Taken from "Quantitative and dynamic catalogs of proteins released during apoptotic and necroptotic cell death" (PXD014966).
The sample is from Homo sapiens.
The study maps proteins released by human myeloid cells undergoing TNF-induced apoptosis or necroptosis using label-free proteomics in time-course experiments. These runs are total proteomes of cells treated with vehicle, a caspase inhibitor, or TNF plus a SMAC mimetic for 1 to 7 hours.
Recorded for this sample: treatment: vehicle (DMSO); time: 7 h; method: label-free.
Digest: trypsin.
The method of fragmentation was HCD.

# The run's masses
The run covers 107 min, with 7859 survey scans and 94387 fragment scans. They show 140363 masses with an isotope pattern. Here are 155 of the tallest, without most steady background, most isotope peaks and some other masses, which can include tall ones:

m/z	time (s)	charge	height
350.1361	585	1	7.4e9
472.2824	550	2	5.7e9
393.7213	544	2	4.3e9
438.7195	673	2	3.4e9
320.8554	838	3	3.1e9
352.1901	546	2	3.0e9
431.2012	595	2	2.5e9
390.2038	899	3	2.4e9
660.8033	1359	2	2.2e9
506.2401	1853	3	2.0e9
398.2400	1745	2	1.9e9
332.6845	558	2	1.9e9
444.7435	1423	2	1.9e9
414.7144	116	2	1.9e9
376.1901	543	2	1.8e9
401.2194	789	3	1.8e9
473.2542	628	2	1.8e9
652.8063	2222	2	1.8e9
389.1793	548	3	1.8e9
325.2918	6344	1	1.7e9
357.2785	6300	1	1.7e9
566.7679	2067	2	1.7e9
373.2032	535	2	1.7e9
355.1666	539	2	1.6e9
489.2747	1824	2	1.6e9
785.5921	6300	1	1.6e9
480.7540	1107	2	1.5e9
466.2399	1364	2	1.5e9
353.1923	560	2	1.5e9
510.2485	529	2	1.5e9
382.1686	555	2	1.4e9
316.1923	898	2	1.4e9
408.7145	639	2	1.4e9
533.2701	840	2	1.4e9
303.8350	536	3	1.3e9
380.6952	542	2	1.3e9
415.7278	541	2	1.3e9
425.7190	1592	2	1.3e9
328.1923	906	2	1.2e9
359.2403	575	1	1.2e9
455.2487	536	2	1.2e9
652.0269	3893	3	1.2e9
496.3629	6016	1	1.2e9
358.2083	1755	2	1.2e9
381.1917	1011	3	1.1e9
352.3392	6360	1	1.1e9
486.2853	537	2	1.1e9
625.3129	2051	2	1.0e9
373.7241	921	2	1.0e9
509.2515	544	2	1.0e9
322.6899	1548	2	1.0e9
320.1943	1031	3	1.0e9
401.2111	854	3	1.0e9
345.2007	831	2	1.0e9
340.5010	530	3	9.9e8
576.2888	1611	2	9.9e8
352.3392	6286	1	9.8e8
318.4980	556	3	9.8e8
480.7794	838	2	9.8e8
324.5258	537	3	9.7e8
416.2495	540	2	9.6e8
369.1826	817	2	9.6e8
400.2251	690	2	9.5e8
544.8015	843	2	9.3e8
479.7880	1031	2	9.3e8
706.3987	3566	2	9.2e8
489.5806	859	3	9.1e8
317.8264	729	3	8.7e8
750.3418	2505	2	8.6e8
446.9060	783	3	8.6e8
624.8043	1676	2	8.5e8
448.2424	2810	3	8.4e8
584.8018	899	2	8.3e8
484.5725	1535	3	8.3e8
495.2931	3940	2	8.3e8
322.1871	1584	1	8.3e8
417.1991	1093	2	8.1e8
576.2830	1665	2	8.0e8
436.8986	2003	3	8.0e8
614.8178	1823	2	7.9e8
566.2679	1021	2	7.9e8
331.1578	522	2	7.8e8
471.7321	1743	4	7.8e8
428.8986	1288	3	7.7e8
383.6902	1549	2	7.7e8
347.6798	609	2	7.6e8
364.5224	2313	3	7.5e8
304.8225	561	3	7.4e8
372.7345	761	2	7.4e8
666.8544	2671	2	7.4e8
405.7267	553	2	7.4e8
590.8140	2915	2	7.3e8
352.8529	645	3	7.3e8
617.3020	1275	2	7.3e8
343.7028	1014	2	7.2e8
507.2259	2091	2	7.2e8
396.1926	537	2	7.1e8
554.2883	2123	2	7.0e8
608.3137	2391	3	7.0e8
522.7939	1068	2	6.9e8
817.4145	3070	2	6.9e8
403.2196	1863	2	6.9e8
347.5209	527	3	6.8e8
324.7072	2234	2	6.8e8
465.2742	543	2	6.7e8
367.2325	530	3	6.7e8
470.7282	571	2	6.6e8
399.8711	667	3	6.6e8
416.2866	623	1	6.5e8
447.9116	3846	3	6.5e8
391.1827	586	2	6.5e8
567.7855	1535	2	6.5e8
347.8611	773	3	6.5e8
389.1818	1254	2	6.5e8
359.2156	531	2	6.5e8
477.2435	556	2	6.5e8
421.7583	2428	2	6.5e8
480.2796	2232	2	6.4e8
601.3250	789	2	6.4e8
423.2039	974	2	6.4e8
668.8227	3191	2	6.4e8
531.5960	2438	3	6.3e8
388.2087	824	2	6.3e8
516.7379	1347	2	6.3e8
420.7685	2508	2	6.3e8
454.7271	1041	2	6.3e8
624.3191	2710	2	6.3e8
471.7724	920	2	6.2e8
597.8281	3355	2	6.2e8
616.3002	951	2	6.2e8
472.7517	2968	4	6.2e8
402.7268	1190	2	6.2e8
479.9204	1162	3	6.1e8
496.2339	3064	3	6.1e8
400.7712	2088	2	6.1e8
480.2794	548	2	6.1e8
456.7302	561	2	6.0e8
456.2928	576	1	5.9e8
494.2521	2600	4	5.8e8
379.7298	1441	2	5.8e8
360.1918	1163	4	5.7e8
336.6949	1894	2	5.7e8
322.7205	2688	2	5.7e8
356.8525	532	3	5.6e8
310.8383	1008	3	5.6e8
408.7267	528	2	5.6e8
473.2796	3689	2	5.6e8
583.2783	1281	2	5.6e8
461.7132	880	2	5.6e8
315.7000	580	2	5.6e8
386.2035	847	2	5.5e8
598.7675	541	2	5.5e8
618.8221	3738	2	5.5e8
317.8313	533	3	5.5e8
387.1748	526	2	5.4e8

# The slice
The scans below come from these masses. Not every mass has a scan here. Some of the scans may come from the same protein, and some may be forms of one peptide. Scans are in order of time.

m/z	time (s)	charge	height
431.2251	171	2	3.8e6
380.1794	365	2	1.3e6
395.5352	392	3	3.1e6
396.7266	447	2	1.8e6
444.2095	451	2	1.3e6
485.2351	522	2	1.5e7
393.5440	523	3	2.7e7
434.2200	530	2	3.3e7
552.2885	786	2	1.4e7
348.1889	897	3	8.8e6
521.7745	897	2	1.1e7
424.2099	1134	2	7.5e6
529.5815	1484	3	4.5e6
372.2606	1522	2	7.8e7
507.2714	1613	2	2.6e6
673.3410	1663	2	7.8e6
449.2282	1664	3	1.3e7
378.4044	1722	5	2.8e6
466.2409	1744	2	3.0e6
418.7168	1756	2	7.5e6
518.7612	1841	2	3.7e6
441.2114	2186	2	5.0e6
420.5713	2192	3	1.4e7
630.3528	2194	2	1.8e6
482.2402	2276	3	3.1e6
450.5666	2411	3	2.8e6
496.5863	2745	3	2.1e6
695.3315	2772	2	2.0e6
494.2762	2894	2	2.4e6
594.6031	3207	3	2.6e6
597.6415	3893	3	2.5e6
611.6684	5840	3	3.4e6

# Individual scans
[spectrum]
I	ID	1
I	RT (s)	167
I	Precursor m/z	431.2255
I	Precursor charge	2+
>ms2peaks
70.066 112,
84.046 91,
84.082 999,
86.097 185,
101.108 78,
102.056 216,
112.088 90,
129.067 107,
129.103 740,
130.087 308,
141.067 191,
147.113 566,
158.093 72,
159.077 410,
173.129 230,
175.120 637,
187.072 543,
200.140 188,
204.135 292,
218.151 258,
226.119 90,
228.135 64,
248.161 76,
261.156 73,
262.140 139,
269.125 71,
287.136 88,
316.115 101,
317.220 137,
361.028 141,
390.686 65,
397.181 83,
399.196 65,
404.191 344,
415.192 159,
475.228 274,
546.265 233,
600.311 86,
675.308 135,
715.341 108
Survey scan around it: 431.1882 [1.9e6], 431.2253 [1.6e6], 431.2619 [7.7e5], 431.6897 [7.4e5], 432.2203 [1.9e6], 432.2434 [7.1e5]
Leading candidate: SIRNEDK, probability 0.85
Fragment assignments: 84.08 (imm. K-NH3) | 129.10 (y1-H2O) | 147.11 (y1) | 130.09 (y1-NH3) | 173.13 (a2) | 102.06 (imm. E) | 86.10 (imm. L/I) | 262.14 (y2) | 715.34 (b6) | 84.05 (imm. E-H2O) | 112.09 (imm. R-NH3) | 600.31 (b5) | 101.11 (imm. K)
Another precursor seems to contribute: GEEAAGGDR [z=2] - 175.12 (y1) | 187.07 (b2) | 316.12 (b3) | 404.19 (y4) | 475.23 (y5) | 546.27 (y6) | 675.31 (y7)

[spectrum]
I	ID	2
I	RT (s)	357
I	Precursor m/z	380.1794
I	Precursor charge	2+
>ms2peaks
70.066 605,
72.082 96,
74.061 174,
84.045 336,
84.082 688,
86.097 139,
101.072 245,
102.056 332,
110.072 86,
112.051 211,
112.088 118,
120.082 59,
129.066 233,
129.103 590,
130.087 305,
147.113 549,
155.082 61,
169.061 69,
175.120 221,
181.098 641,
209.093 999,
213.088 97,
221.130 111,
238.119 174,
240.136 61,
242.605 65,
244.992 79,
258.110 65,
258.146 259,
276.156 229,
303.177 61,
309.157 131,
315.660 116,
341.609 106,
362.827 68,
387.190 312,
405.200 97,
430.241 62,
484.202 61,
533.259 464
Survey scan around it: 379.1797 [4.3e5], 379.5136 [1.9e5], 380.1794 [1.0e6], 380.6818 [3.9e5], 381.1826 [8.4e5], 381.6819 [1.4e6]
Leading candidate: EPGAEEK, probability 0.95
Fragment assignments: 209.09 (b2-H2O) | 84.08 (imm. K-NH3) | 70.07 (imm. P) | 129.10 (y1-H2O) | 147.11 (y1) | 533.26 (y5) | 84.05 (imm. E-H2O) | 102.06 (a1) | 387.19 (y3-H2O) | 130.09 (y1-NH3) | 258.15 (y2-H2O) | 101.07 (int(GA-CO)) | 129.07 (int(GA)) | 276.16 (y2) | 315.66 (y6(2+)) | 405.20 (y3) | 258.11 (int(GAE)) | 484.20 (b5) | 155.08 (int(PG))

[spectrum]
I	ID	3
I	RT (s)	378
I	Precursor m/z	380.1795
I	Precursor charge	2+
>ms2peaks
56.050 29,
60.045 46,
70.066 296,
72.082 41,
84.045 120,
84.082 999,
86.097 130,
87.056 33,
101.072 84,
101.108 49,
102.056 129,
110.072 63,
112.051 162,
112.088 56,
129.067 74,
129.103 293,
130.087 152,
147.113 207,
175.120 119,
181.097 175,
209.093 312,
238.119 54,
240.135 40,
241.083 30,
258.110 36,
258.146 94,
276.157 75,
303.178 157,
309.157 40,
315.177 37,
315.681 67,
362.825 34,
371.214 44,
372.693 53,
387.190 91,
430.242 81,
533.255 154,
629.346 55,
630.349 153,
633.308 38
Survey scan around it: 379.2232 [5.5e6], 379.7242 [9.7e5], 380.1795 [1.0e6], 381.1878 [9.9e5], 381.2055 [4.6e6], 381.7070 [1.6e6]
The same precursor as scan 2 and at about the same time. The peaks in common include scan 2's y1, y2 and y5.
Leading candidate: EPGAEEK, probability 0.95
Fragment assignments: 84.08 (imm. K-NH3) | 209.09 (b2-H2O) | 70.07 (imm. P) | 129.10 (y1-H2O) | 147.11 (y1) | 533.26 (y5) | 130.09 (y1-NH3) | 102.06 (a1) | 84.05 (imm. E-H2O) | 258.15 (y2-H2O) | 387.19 (y3-H2O) | 276.16 (y2) | 101.11 (imm. K) | 258.11 (int(GAE))

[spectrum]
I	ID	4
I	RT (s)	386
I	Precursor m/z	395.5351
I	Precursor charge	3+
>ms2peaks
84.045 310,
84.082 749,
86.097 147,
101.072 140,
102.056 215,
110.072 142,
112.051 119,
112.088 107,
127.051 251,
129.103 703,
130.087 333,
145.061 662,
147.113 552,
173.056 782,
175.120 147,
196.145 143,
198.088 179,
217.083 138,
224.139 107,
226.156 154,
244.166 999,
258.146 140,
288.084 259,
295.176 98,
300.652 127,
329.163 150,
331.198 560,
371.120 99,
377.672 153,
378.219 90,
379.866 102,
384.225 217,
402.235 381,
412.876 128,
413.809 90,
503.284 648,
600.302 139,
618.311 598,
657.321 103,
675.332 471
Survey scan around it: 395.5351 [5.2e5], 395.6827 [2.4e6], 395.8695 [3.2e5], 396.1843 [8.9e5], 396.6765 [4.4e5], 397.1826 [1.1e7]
Leading candidate: SKHEEEAVQK, probability 0.60
Fragment assignments: 84.08 (imm. K-NH3) | 129.10 (y1-H2O) | 147.11 (y1) | 130.09 (y1-NH3) | 84.05 (imm. E-H2O) | 102.06 (imm. E) | 110.07 (imm. H) | 101.07 (imm. Q) | 258.15 (y2-NH3)

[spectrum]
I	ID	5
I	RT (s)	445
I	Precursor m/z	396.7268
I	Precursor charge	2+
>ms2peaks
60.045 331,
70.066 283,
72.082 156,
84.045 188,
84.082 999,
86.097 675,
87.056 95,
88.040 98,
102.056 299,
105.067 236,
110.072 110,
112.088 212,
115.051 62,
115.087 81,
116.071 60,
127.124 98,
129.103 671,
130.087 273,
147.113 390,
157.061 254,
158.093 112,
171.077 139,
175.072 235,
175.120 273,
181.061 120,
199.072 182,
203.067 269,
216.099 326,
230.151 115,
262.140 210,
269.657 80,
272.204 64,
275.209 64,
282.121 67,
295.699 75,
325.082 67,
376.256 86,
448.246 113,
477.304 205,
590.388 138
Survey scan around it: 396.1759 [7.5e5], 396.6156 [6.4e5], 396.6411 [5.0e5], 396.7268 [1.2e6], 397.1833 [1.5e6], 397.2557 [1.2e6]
Leading candidate: SDLTTKK, probability 0.99
Fragment assignments: 84.08 (imm. K-NH3) | 86.10 (imm. L/I) | 129.10 (y1-H2O) | 147.11 (y1) | 60.05 (a1) | 130.09 (y1-NH3) | 203.07 (b2) | 175.07 (a2) | 477.30 (y4) | 590.39 (y5) | 230.15 (y4-H2O(2+)) | 88.04 (imm. D) | 376.26 (y3) | 295.70 (y5(2+)) | 275.21 (y2)

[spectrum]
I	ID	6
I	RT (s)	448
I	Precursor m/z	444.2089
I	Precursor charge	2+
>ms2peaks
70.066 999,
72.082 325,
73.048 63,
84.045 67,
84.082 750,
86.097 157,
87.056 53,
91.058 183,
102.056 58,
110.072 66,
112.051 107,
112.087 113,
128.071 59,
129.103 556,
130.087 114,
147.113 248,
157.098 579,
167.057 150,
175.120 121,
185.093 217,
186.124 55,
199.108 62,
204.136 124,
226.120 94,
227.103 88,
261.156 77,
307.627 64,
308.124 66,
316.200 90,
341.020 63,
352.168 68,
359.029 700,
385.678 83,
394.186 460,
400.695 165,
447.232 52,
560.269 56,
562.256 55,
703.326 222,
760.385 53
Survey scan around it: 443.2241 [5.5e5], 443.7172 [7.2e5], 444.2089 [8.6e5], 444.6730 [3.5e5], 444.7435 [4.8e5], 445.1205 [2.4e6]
Leading candidate: SPPESENK, probability 0.95
Fragment assignments: 70.07 (imm. P) | 84.08 (imm. K-NH3) | 157.10 (a2) | 129.10 (y1-H2O) | 147.11 (y1) | 703.33 (y6) | 185.09 (b2) | 400.70 (y7(2+)) | 130.09 (y1-NH3) | 261.16 (y2) | 352.17 (y6(2+)) | 84.05 (imm. E-H2O) | 102.06 (imm. E) | 87.06 (imm. N)

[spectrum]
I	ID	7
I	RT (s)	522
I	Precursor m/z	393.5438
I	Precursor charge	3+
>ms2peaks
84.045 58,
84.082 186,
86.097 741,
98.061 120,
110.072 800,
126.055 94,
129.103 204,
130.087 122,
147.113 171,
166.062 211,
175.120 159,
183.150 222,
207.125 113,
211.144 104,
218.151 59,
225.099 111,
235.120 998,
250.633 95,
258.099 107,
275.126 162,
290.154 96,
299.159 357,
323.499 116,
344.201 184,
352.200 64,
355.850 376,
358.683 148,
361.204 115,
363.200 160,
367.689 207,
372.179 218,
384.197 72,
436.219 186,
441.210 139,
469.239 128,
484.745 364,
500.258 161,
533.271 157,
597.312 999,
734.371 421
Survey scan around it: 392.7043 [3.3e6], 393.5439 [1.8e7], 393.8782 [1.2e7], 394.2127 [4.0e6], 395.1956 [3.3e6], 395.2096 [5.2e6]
Leading candidate: IPPHHPHTSR, probability 0.99
Fragment assignments: 597.31 (y5) | 235.12 (int(PH)) | 110.07 (imm. H) | 86.10 (imm. L/I) | 734.37 (y6) | 355.85 (y9(3+)) | 484.75 (y8(2+)) | 299.16 (y5(2+)) | 183.15 (a2) | 372.18 (int(PHH)) | 367.69 (y6(2+)) | 436.22 (y7(2+)) | 275.13 (int(HH)) | 500.26 (y4) | 363.20 (y3) | 175.12 (y1) | 533.27 (y9(2+)) | 358.68 (y6-H2O(2+)) | 323.50 (y8(3+)) | 207.13 (int(PH-CO)) | 211.14 (b2) | 290.15 (y5-H2O(2+)) | 250.63 (y4(2+))

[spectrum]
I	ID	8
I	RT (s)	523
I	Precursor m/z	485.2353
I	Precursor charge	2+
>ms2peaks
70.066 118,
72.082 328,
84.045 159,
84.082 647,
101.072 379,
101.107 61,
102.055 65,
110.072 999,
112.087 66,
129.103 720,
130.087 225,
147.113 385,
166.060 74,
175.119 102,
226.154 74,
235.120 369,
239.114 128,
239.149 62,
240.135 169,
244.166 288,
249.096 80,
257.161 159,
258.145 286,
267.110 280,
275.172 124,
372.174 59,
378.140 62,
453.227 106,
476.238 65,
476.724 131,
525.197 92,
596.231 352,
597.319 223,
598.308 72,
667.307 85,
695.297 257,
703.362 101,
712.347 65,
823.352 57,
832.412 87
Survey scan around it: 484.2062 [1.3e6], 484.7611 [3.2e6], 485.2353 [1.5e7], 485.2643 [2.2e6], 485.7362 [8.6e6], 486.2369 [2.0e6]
Leading candidate: HEEEAVQK, probability 0.99
Fragment assignments: 110.07 (imm. H) | 129.10 (y1-H2O) | 84.08 (imm. K-NH3) | 147.11 (y1) | 101.07 (imm. Q) | 596.23 (b5) | 72.08 (imm. V) | 258.15 (y2-NH3) | 267.11 (b2) | 695.30 (b6) | 130.09 (y1-NH3) | 257.16 (y2-H2O) | 84.05 (imm. E-H2O) | 476.72 (parent-NH3(2+)) | 239.11 (a2) | 275.17 (y2) | 703.36 (y6) | 525.20 (b4) | 832.41 (y7) | 667.31 (a6) | 249.10 (b2-H2O) | 102.06 (imm. E) | 378.14 (b3-H2O) | 101.11 (imm. K) | 823.35 (b7)

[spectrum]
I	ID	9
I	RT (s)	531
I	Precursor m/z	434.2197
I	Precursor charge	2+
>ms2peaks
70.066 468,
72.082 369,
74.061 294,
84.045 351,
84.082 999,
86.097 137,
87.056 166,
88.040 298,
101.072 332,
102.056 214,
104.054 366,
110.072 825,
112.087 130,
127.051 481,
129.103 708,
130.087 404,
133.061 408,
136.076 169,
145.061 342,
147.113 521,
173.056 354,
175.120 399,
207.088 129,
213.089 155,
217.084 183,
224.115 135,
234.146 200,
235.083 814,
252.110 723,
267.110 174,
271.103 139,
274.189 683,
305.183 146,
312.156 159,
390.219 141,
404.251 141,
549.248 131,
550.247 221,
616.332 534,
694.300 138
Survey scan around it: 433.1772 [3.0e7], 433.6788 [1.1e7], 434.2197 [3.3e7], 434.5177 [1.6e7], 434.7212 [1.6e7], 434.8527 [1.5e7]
Leading candidate: NHPDVASK, probability 0.99
Fragment assignments: 84.08 (imm. K-NH3) | 110.07 (imm. H) | 235.08 (b2-NH3) | 252.11 (b2) | 129.10 (y1-H2O) | 616.33 (y6) | 147.11 (y1) | 70.07 (imm. P) | 130.09 (y1-NH3) | 72.08 (imm. V) | 88.04 (imm. D) | 234.15 (y2) | 87.06 (a1) | 312.16 (int(PDV)) | 305.18 (y3) | 404.25 (y4) | 224.12 (a2)

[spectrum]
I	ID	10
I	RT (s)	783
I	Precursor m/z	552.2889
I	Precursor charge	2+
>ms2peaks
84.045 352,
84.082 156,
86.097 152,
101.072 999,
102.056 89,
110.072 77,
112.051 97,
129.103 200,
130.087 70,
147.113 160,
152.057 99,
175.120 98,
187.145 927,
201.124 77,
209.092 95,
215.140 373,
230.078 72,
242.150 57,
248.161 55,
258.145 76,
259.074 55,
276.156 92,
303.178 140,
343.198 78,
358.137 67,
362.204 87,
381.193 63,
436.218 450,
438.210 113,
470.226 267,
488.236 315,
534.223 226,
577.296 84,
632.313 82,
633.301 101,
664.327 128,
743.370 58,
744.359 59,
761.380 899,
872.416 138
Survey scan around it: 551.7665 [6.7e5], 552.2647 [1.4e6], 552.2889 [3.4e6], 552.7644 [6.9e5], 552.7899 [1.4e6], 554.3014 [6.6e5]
Leading candidate: TLQPSSQNTK, probability 0.99
Fragment assignments: 101.07 (imm. Q) | 187.15 (a2) | 761.38 (y7) | 436.22 (y8-H2O(2+)) | 215.14 (b2) | 84.05 (imm. Q-NH3) | 129.10 (y1-H2O) | 147.11 (y1) | 84.08 (imm. K-NH3) | 86.10 (imm. L/I) | 872.42 (y8-NH3) | 664.33 (y6) | 362.20 (y3) | 577.30 (y5) | 343.20 (b3) | 130.09 (y1-NH3) | 381.19 (y7(2+)) | 744.36 (y7-NH3) | 743.37 (y7-H2O) | 242.15 (int(LQ)) | 248.16 (y2)

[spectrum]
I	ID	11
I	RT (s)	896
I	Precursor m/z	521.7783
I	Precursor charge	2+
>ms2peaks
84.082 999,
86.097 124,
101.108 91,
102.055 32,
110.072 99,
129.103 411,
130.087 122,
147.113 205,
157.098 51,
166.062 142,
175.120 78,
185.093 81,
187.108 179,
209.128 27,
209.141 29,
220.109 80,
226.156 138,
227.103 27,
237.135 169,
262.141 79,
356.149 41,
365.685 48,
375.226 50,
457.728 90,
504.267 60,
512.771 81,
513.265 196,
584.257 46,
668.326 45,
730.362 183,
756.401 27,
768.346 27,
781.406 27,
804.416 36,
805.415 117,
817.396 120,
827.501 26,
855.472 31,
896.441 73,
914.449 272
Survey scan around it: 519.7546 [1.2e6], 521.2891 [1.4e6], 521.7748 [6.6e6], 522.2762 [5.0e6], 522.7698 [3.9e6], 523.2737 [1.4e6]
Leading candidate: KPSPEELDK, probability 0.90
Fragment assignments: 84.08 (imm. K-NH3) | 129.10 (y1-H2O) | 914.45 (y8) | 147.11 (y1) | 513.27 (parent-NH3(2+)) | 730.36 (y6) | 226.16 (b2) | 86.10 (imm. L/I) | 130.09 (y1-NH3) | 817.40 (y7) | 101.11 (a1) | 457.73 (y8(2+)) | 512.77 (parent-H2O(2+)) | 185.09 (int(PS)) | 262.14 (y2) | 896.44 (b8) | 504.27 (y4) | 157.10 (int(PS-CO)) | 375.23 (y3) | 365.69 (y6(2+)) | 584.26 (int(PEELD)) | 668.33 (b6) | 356.15 (int(PEE)) | 102.06 (imm. E) | 209.13 (b2-NH3) | 227.10 (int(PE)) | 781.41 (b7)

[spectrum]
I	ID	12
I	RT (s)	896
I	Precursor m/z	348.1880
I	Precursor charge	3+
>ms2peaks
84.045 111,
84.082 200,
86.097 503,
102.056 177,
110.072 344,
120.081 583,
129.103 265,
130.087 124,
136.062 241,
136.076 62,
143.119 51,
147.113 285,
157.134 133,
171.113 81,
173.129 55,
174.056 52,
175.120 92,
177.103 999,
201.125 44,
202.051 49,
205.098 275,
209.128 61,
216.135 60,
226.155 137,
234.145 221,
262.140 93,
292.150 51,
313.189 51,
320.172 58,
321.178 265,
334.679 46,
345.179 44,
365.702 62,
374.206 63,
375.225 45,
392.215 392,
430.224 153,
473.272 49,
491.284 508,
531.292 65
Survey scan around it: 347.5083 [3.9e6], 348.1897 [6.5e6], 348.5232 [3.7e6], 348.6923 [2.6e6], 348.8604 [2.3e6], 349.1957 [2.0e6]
The same neutral mass as scan 11, at another charge and at about the same time. The peaks in common include scan 11's b2, y1, y2 and y3.
Leading candidate: KPSPEELDK, probability 0.90
Fragment assignments: 86.10 (imm. L/I) | 147.11 (y1) | 129.10 (y1-H2O) | 84.08 (imm. K-NH3) | 102.06 (imm. E) | 226.16 (b2) | 130.09 (y1-NH3) | 84.05 (imm. E-H2O) | 262.14 (y2) | 209.13 (b2-NH3) | 313.19 (b3) | 375.23 (y3)

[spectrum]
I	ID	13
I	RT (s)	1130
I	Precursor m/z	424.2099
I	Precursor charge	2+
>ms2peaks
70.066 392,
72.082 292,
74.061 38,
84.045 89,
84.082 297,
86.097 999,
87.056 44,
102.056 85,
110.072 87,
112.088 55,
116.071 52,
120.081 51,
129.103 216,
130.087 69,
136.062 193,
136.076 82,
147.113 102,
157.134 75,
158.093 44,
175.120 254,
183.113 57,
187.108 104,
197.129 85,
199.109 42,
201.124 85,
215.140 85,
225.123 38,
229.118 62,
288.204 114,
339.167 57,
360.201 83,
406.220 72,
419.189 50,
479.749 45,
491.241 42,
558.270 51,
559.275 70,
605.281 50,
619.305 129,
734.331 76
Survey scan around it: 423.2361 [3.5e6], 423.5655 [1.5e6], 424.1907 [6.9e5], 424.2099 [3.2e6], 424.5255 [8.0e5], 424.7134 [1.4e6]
Leading candidate: IDSIEDR, probability 0.99
Fragment assignments: 86.10 (imm. L/I) | 175.12 (y1) | 619.31 (y5) | 84.05 (imm. E-H2O) | 201.12 (a2) | 102.06 (imm. E) | 734.33 (y6) | 229.12 (b2) | 112.09 (imm. R-NH3) | 419.19 (y3) | 158.09 (y1-NH3)

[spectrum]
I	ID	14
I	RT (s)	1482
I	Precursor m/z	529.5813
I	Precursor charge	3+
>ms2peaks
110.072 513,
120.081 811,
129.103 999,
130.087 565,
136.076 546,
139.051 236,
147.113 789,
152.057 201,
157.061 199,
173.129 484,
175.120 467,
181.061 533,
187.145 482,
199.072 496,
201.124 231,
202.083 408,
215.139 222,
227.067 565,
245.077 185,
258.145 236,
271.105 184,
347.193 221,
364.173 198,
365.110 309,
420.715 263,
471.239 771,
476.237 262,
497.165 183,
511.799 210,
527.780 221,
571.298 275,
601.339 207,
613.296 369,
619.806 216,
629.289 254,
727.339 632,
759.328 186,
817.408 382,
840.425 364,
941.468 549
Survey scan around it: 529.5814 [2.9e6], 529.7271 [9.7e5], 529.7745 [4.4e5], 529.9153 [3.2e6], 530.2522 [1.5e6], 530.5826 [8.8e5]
Leading candidate: EDSNSLTLNHEAEK, probability 0.99
Fragment assignments: 129.10 (y1-H2O) | 147.11 (y1) | 471.24 (y8(2+)) | 727.34 (y6) | 130.09 (y1-NH3) | 227.07 (b2-H2O) | 941.47 (y8) | 110.07 (imm. H) | 173.13 (int(SL-CO)) | 187.15 (int(LT-CO)) | 202.08 (int(SN)) | 613.30 (y5) | 840.43 (y7) | 571.30 (y10(2+)) | 420.72 (y7(2+)) | 476.24 (y4) | 258.15 (y2-H2O) | 201.12 (int(SL)) | 215.14 (int(LT)) | 527.78 (y9(2+)) | 347.19 (y3) | 619.81 (y11-NH3(2+)) | 364.17 (y6(2+)) | 245.08 (b2)

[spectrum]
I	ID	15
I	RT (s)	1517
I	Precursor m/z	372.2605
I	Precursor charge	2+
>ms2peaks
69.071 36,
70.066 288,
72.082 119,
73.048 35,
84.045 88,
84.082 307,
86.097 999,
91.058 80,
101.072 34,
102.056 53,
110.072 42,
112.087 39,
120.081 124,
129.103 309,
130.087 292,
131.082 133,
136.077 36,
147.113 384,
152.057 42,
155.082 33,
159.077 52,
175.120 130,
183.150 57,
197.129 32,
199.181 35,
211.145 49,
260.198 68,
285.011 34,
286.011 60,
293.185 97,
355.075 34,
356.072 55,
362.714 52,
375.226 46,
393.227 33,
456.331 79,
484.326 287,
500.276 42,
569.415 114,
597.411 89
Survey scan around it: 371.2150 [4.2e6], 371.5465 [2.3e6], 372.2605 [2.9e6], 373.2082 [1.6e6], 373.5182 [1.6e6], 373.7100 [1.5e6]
Leading candidate: no reliable match

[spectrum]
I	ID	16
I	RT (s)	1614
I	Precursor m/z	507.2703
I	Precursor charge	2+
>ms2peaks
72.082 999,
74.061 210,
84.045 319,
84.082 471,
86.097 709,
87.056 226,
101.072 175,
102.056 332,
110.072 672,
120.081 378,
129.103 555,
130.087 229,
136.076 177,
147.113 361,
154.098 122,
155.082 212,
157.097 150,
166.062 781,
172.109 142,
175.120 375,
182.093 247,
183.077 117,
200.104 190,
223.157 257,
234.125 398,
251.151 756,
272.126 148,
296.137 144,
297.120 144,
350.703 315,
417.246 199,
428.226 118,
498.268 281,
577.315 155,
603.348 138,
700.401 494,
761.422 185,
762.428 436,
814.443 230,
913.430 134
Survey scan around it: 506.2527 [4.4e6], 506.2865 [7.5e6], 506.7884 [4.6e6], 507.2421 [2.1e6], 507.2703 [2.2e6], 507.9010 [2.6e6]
Leading candidate: QANPSVLER, probability 0.99
Fragment assignments: 72.08 (imm. V) | 86.10 (imm. L/I) | 700.40 (y6) | 175.12 (y1) | 102.06 (imm. E) | 84.05 (imm. E-H2O) | 350.70 (y6(2+)) | 498.27 (parent-H2O(2+)) | 182.09 (b2-H2O) | 814.44 (y7) | 87.06 (imm. N) | 417.25 (y3) | 200.10 (b2) | 101.07 (a1) | 296.14 (b3-H2O) | 297.12 (b3-NH3) | 172.11 (a2) | 603.35 (y5) | 183.08 (b2-NH3)

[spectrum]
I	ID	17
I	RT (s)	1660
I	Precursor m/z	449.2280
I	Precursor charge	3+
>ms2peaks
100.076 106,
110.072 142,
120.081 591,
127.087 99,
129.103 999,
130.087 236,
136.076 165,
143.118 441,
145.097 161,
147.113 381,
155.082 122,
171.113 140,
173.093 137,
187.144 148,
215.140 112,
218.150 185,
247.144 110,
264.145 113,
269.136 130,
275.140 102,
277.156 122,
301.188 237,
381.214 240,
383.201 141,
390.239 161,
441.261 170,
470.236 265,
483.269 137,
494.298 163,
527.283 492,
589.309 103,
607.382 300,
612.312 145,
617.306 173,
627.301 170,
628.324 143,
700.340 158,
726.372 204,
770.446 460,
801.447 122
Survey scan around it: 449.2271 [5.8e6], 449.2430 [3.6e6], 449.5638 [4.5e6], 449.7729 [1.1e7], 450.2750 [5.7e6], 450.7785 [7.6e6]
Leading candidate: RPESFTTPEGPK, probability 0.99
Fragment assignments: 129.10 (y1-H2O) | 120.08 (imm. F) | 527.28 (y5) | 147.11 (y1) | 470.24 (b4) | 301.19 (y3) | 130.09 (y1-NH3) | 617.31 (b5) | 700.34 (b6-H2O) | 383.20 (b3) | 264.15 (y5(2+)) | 589.31 (a5)

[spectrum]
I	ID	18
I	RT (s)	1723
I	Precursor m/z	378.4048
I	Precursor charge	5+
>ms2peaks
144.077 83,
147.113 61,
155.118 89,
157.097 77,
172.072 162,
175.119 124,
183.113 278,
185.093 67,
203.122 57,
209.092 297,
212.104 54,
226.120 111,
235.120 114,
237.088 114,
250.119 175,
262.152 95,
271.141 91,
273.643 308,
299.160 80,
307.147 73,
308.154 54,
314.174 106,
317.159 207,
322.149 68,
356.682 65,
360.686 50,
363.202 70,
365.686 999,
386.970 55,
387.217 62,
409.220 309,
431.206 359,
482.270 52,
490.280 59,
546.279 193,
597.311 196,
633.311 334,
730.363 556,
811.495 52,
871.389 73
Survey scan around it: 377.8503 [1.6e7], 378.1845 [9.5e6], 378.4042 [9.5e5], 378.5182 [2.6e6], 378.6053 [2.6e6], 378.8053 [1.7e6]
Compared with scan 7, this peptide measures about 709.38 Da heavier. Recurring here: scan 7's y1, y3, y5 and y5(2+).
Leading candidate: EVDPLRIPPHHPHTSR, probability 0.90
Fragment assignments: 597.31 (y5) | 175.12 (y1) | 262.15 (y2) | 299.16 (y5(2+)) | 363.20 (y3)
Another precursor seems to contribute: NGVMPSHFSR [z=3] - 172.07 (b2) | 271.14 (b3) | 409.22 (y3) | 546.28 (y4) | 633.31 (y5) | 730.36 (y6)

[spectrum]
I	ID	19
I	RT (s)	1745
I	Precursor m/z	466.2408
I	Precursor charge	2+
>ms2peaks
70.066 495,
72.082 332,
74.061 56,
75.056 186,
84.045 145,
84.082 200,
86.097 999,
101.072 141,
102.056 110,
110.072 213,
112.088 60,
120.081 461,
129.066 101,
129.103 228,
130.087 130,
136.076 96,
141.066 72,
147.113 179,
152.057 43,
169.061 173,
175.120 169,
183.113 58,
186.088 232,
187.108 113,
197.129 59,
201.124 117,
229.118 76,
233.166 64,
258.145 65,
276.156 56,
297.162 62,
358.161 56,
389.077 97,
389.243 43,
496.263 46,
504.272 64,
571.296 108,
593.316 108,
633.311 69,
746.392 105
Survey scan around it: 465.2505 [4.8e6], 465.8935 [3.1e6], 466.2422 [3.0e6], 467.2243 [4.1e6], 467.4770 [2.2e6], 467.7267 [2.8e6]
Leading candidate: GQLEDLEK, probability 0.99
Fragment assignments: 86.10 (imm. L/I) | 186.09 (b2) | 129.10 (y1-H2O) | 84.08 (imm. K-NH3) | 147.11 (y1) | 169.06 (b2-NH3) | 84.05 (imm. E-H2O) | 101.07 (imm. Q) | 130.09 (y1-NH3) | 102.06 (imm. E) | 746.39 (y6) | 633.31 (y5) | 258.15 (y2-H2O) | 504.27 (y4) | 358.16 (int(LED)) | 276.16 (y2) | 389.24 (y3)

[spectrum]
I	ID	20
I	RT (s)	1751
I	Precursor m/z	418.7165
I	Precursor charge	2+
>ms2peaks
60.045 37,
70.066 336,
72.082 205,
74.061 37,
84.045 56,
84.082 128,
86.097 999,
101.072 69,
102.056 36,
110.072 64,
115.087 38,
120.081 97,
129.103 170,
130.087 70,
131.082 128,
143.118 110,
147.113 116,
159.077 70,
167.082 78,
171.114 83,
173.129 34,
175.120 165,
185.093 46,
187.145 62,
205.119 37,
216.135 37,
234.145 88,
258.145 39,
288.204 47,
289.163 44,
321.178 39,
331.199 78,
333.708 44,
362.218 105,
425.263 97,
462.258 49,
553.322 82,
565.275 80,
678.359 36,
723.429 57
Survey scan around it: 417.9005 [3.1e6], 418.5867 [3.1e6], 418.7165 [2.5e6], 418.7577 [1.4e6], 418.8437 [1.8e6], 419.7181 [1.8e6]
Leading candidate: SALFENR, probability 0.90
Fragment assignments: 86.10 (imm. L/I) | 175.12 (y1) | 131.08 (a2) | 120.08 (imm. F) | 565.28 (y4) | 159.08 (b2) | 84.05 (imm. E-H2O) | 289.16 (y2) | 60.05 (a1) | 678.36 (y5) | 102.06 (imm. E)

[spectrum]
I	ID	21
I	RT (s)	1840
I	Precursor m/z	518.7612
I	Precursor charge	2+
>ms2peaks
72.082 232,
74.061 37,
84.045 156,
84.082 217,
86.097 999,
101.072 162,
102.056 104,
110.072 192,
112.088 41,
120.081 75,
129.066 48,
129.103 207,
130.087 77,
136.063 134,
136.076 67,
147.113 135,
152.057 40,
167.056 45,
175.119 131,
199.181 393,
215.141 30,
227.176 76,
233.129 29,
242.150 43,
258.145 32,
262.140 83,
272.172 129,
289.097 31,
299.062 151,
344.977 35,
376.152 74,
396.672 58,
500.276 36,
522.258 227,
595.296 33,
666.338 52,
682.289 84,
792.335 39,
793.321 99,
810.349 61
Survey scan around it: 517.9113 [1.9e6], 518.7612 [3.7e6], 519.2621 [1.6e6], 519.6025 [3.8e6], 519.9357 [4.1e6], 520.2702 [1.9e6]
Leading candidate: LLQC[Carbamidomethyl]PYDK, probability 0.99
Fragment assignments: 86.10 (imm. L/I) | 199.18 (a2) | 522.26 (y4) | 84.08 (imm. K-NH3) | 129.10 (y1-H2O) | 101.07 (imm. Q) | 84.05 (imm. Q-NH3) | 147.11 (y1) | 793.32 (y6-NH3) | 682.29 (y5) | 262.14 (y2) | 130.09 (y1-NH3) | 227.18 (b2) | 376.15 (int(PYD)) | 136.08 (imm. Y) | 810.35 (y6) | 396.67 (y6-H2O(2+)) | 242.15 (int(LQ)) | 792.34 (y6-H2O) | 595.30 (b5-NH3) | 289.10 (int(QC[Carbamidomethyl]))

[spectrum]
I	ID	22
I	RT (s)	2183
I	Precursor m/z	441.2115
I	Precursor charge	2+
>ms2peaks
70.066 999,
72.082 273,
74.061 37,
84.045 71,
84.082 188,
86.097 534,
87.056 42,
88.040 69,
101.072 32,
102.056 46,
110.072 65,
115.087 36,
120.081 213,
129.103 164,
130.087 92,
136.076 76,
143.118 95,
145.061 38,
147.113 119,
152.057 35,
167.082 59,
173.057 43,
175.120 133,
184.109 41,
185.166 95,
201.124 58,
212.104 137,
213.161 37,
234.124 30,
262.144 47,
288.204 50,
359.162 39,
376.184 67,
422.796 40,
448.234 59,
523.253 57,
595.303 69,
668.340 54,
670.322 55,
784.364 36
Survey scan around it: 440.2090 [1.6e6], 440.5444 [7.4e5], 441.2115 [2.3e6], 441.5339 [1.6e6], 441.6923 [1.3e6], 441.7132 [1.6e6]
Leading candidate: PNFFNDK, probability 0.99
Fragment assignments: 70.07 (imm. P) | 120.08 (imm. F) | 84.08 (imm. K-NH3) | 129.10 (y1-H2O) | 212.10 (b2) | 147.11 (y1) | 130.09 (y1-NH3) | 88.04 (imm. D) | 376.18 (y3) | 523.25 (y4) | 670.32 (y5) | 87.06 (imm. N) | 184.11 (a2) | 784.36 (y6)

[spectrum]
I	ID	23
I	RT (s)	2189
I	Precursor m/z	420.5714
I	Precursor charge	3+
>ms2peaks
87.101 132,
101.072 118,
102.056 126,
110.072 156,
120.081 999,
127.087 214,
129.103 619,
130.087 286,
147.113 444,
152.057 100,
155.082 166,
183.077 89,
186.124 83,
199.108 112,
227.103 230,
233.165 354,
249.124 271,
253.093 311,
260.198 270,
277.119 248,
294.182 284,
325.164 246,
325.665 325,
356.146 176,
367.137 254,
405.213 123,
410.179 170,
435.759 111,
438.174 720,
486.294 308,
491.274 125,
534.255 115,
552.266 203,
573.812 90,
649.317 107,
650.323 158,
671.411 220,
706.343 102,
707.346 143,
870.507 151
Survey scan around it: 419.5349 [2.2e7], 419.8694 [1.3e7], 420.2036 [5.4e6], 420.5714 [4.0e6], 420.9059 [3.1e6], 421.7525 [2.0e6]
Leading candidate: LFEAQGKPELK, probability 0.99
Fragment assignments: 120.08 (imm. F) | 129.10 (y1-H2O) | 147.11 (y1) | 233.17 (a2) | 486.29 (y4) | 130.09 (y1-NH3) | 260.20 (y2) | 671.41 (y6) | 870.51 (y8) | 102.06 (imm. E) | 491.27 (y9-H2O(2+)) | 101.07 (imm. Q) | 435.76 (y8(2+)) | 573.81 (y10(2+))
Another precursor seems to contribute: DHGGALGPEEFK [z=3] - 253.09 (b2) | 294.18 (y2) | 367.14 (b4) | 438.17 (b5) | 552.27 (y4) | 649.32 (y5) | 706.34 (y6)

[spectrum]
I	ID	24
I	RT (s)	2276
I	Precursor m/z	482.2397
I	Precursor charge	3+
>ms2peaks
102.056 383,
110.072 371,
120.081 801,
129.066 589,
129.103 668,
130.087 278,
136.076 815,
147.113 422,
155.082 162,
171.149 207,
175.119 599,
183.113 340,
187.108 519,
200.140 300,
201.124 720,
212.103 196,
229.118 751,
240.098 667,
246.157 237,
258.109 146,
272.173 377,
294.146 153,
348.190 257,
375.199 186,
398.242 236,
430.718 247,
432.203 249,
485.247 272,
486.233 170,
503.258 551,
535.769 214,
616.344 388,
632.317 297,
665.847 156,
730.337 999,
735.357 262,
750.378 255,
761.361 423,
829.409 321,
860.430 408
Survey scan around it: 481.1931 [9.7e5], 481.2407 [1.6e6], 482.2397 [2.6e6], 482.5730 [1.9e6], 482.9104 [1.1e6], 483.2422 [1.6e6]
Leading candidate: EQVEVVEFHSNK, probability 0.99
Fragment assignments: 120.08 (imm. F) | 129.10 (y1-H2O) | 240.10 (b2-H2O) | 761.36 (y6) | 147.11 (y1) | 860.43 (y7) | 102.06 (a1) | 110.07 (imm. H) | 632.32 (y5) | 130.09 (y1-NH3) | 485.25 (y4) | 348.19 (y3) | 430.72 (y7(2+)) | 535.77 (y9-H2O(2+)) | 258.11 (b2)
Another precursor seems to contribute: RLEESDVLQEAR [z=3] - 175.12 (y1) | 246.16 (y2) | 375.20 (y3) | 503.26 (y4) | 616.34 (y5) | 730.34 (b6) | 829.41 (b7)

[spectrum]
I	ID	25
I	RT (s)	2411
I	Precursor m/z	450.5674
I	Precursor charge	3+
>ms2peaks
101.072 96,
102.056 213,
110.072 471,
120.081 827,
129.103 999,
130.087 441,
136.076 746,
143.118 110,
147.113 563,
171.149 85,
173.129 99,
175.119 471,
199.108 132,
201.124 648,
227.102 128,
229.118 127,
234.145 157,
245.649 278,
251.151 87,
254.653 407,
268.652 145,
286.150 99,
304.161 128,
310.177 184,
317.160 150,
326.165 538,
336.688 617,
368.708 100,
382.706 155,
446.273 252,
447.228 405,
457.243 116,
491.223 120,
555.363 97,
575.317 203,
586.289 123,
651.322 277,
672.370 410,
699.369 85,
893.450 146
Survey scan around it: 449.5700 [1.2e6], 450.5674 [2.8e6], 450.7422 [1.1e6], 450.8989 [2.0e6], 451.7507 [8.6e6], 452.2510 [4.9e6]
Leading candidate: ERLHDIEFYK, probability 0.99
Fragment assignments: 129.10 (y1-H2O) | 120.08 (imm. F) | 136.08 (imm. Y) | 201.12 (int(DI-CO)) | 147.11 (y1) | 326.17 (b5(2+)) | 110.07 (imm. H) | 130.09 (y1-NH3) | 447.23 (b7(2+)) | 651.32 (b5) | 102.06 (a1) | 310.18 (y2) | 382.71 (b6(2+)) | 317.16 (b5-H2O(2+)) | 893.45 (b7) | 268.65 (b4(2+)) | 229.12 (int(DI)) | 586.29 (y4) | 457.24 (y3) | 286.15 (b2) | 251.15 (int(LH)) | 699.37 (y5)

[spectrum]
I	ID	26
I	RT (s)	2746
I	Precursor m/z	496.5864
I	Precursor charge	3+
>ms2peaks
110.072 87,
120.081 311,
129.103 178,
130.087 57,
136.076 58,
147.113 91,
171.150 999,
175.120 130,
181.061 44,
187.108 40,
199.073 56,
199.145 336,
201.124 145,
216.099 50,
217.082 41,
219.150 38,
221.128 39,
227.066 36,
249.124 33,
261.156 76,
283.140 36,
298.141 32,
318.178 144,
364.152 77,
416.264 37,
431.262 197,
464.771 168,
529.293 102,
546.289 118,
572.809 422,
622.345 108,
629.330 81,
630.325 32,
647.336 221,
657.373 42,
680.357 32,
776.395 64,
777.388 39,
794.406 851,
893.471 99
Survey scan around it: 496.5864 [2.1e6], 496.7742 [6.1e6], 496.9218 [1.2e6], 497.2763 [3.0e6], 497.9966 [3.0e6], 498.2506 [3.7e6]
Leading candidate: EDVSELRNELQR, probability 0.99
Fragment assignments: 572.81 (y9(2+)) | 464.77 (y7(2+)) | 175.12 (y1) | 622.35 (y10(2+)) | 529.29 (y8(2+)) | 217.08 (a2) | 416.26 (y3) | 227.07 (b2-H2O)
Another precursor seems to contribute: VVFTDLGNK [z=2] - 147.11 (y1) | 199.15 (b2) | 261.16 (y2) | 318.18 (y3) | 431.26 (y4) | 546.29 (y5) | 647.34 (y6) | 794.41 (y7) | 893.47 (y8)

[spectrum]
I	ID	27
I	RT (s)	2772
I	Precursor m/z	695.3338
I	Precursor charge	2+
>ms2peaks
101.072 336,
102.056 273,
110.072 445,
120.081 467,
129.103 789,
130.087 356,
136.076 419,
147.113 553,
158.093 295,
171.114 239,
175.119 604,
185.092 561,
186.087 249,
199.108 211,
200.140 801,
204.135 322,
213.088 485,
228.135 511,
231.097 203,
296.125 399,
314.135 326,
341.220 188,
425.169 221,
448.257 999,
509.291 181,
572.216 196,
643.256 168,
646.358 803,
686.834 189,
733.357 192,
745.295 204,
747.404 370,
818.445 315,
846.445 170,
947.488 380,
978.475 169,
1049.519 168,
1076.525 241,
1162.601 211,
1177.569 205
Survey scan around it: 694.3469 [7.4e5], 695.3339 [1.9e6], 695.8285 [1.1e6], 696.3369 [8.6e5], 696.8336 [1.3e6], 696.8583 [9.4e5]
Leading candidate: DPTEEATPTPFGK, probability 0.99
Fragment assignments: 448.26 (y4) | 646.36 (y6) | 129.10 (y1-H2O) | 185.09 (a2) | 147.11 (y1) | 213.09 (b2) | 120.08 (imm. F) | 296.13 (b3-H2O) | 947.49 (y9) | 747.40 (y7) | 130.09 (y1-NH3) | 314.14 (b3) | 204.14 (y2) | 818.45 (y8) | 102.06 (imm. E) | 1076.53 (y10) | 171.11 (int(PT-CO)) | 425.17 (b4-H2O) | 199.11 (int(PT)) | 1177.57 (y11) | 231.10 (int(TE)) | 572.22 (b5) | 643.26 (b6)

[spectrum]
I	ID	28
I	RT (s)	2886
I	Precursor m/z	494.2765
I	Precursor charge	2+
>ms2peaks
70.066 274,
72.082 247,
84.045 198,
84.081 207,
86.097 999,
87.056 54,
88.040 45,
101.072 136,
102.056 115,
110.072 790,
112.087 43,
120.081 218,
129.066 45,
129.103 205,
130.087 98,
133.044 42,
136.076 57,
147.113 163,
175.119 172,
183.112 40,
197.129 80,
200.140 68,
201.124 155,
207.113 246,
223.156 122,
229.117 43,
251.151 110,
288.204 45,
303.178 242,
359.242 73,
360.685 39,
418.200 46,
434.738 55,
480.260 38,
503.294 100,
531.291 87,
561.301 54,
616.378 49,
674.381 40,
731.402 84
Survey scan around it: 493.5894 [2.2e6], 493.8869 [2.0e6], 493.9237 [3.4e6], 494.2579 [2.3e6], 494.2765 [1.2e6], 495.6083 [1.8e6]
Leading candidate: EEILSGALR, probability 0.80
Fragment assignments: 86.10 (imm. L/I) | 84.05 (imm. E-H2O) | 175.12 (y1) | 102.06 (a1) | 503.29 (y5) | 359.24 (y3) | 616.38 (y6) | 288.20 (y2) | 112.09 (imm. R-NH3)

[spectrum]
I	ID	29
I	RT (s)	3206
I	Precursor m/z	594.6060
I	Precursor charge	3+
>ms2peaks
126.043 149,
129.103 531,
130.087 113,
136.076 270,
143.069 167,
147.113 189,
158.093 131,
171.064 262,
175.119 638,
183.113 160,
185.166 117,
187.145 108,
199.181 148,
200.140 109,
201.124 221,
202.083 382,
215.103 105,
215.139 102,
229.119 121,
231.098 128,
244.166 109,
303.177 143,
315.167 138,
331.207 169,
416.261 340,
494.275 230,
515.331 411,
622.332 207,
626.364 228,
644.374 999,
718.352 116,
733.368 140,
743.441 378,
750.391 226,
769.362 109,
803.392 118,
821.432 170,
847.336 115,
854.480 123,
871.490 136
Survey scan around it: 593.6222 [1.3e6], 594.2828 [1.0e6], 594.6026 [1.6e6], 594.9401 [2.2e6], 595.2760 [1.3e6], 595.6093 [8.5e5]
Leading candidate: unidentified
Part of the spectrum fits: VDATEESDLAQQYGVR [z=3] - 175.12 (y1) | 215.10 (b2) | 331.21 (y3) | 494.28 (y4) | 622.33 (y5) | 750.39 (y6) | 847.34 (b8)

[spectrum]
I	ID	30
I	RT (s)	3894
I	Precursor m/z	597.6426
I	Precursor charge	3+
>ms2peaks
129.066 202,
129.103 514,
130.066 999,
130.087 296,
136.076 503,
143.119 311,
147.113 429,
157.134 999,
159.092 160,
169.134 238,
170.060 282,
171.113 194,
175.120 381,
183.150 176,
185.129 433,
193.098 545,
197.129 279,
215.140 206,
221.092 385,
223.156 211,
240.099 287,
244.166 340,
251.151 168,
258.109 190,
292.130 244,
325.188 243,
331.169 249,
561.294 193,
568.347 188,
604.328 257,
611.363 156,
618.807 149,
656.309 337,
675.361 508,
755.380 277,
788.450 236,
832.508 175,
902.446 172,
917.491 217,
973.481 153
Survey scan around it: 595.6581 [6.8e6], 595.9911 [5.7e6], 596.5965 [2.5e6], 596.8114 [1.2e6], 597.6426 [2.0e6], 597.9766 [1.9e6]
Leading candidate: ALEQLN[Deamidated]GFELAGRPM[Oxidation]K, probability 0.98
Fragment assignments: 157.13 (a2) | 129.10 (y1-H2O) | 675.36 (y6) | 185.13 (b2) | 147.11 (y1) | 130.09 (y1-NH3) | 604.33 (y5) | 788.45 (y7) | 917.49 (y8) | 561.29 (y10(2+)) | 611.36 (y6-CH4SO) | 618.81 (y11(2+))

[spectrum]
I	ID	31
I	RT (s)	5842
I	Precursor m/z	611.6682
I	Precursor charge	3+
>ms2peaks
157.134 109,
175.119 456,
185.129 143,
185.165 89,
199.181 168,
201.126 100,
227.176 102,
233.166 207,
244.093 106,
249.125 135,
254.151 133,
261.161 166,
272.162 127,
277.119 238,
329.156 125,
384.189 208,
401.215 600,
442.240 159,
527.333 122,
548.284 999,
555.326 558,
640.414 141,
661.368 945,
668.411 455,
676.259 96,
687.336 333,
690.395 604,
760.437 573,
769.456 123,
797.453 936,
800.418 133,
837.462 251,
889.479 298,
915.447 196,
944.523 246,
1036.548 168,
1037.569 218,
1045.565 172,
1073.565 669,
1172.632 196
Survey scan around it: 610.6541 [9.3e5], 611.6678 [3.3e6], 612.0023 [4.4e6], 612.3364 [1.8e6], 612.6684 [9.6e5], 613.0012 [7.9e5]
Leading candidate: RGDLIIEFEVIFPER, probability 0.99
Fragment assignments: 548.28 (y4) | 661.37 (y5) | 797.45 (b7) | 1073.57 (b9) | 401.22 (y3) | 760.44 (y6) | 555.33 (b5) | 175.12 (y1) | 668.41 (b6) | 889.48 (y7) | 944.52 (b8) | 277.12 (int(EF)) | 384.19 (y3-NH3) | 233.17 (int(IF-CO)) | 1172.63 (b10) | 1045.57 (a9) | 199.18 (int(LI-CO)) | 1036.55 (y8) | 261.16 (int(IF)) | 442.24 (b4) | 640.41 (a6) | 249.13 (int(EF-CO)) | 329.16 (b3) | 769.46 (a7) | 527.33 (a5) | 227.18 (int(LI))

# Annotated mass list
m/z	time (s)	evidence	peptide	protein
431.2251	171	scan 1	SIRNEDK	DNAJB1
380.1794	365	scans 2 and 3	EPGAEEK	DNAJB1
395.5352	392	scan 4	SKHEEEAVQK (uncertain)	RAB3GAP2, if the peptide is right
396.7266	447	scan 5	SDLTTKK	RAB1B (or a close relative)
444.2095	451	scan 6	SPPESENK	SQLE
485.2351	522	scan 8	HEEEAVQK	RAB3GAP2
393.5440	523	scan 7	IPPHHPHTSR	PSMF1
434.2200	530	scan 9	NHPDVASK	GTSF1
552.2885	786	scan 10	TLQPSSQNTK	CHAF1B
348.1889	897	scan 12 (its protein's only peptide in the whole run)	KPSPEELDK	UBAC1 (rests on one peptide)
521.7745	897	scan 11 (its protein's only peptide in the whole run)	KPSPEELDK	UBAC1 (rests on one peptide)
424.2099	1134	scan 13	IDSIEDR	FADD
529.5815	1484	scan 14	EDSNSLTLNHEAEK	RABEPK
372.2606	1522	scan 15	unassigned	-
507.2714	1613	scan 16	QANPSVLER	FSAF1
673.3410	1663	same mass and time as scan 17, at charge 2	RPESFTTPEGPK	SLBP
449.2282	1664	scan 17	RPESFTTPEGPK	SLBP
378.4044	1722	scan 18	EVDPLRIPPHHPHTSR	PSMF1
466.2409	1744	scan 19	GQLEDLEK	CCDC88A
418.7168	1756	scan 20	SALFENR	KTI12
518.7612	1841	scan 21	LLQC[Carbamidomethyl]PYDK	GTSF1
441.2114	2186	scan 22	PNFFNDK	NT5DC3
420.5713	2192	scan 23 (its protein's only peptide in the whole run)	LFEAQGKPELK	PDRG1 (rests on one peptide)
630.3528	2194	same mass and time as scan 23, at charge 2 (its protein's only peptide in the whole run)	LFEAQGKPELK	PDRG1 (rests on one peptide)
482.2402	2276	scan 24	EQVEVVEFHSNK	FSAF1
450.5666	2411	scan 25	ERLHDIEFYK	CCDC88A
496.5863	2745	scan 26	EDVSELRNELQR	MED28
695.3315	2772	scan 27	DPTEEATPTPFGK	RAB3GAP2
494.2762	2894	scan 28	EEILSGALR (uncertain)	RAB3GAP2, if the peptide is right
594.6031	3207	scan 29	unassigned	-
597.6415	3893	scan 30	ALEQLN[Deamidated]GFELAGRPM[Oxidation]K	RBM39
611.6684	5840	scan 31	RGDLIIEFEVIFPER	DNAJB1

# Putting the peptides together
- Scans 1, 2, 3 and 31: 3 peptides of DnaJ homolog subfamily B member 1 (DNAJB1, P25685). These scans cover residues 38-44, 196-202 and 311-325 of its 340 residues.
- Scans 7 and 18: 2 peptides of Proteasome inhibitor PI31 subunit (PSMF1, Q92530). These scans cover residues 165-180 of its 271 residues.
- Scans 8 and 27: 2 peptides of Rab3 GTPase-activating protein non-catalytic subunit (RAB3GAP2, Q9H2M9). These scans cover residues 356-363 and 1236-1248 of its 1393 residues. Scans 4 and 28 may belong here too.
- Scans 9 and 21: 2 peptides of Gametocyte-specific factor 1 (GTSF1, Q8WW33). These scans cover residues 14-21 and 40-47 of its 167 residues.
- Scans 16 and 24: 2 peptides of 40S small subunit processome assembly factor 1 (FSAF1, Q8NDD1). These scans cover residues 126-137 and 151-159 of its 293 residues.
- Scans 19 and 25: 2 peptides of Girdin (CCDC88A, Q3V6T2). These scans cover residues 334-343 and 1210-1217 of its 1871 residues.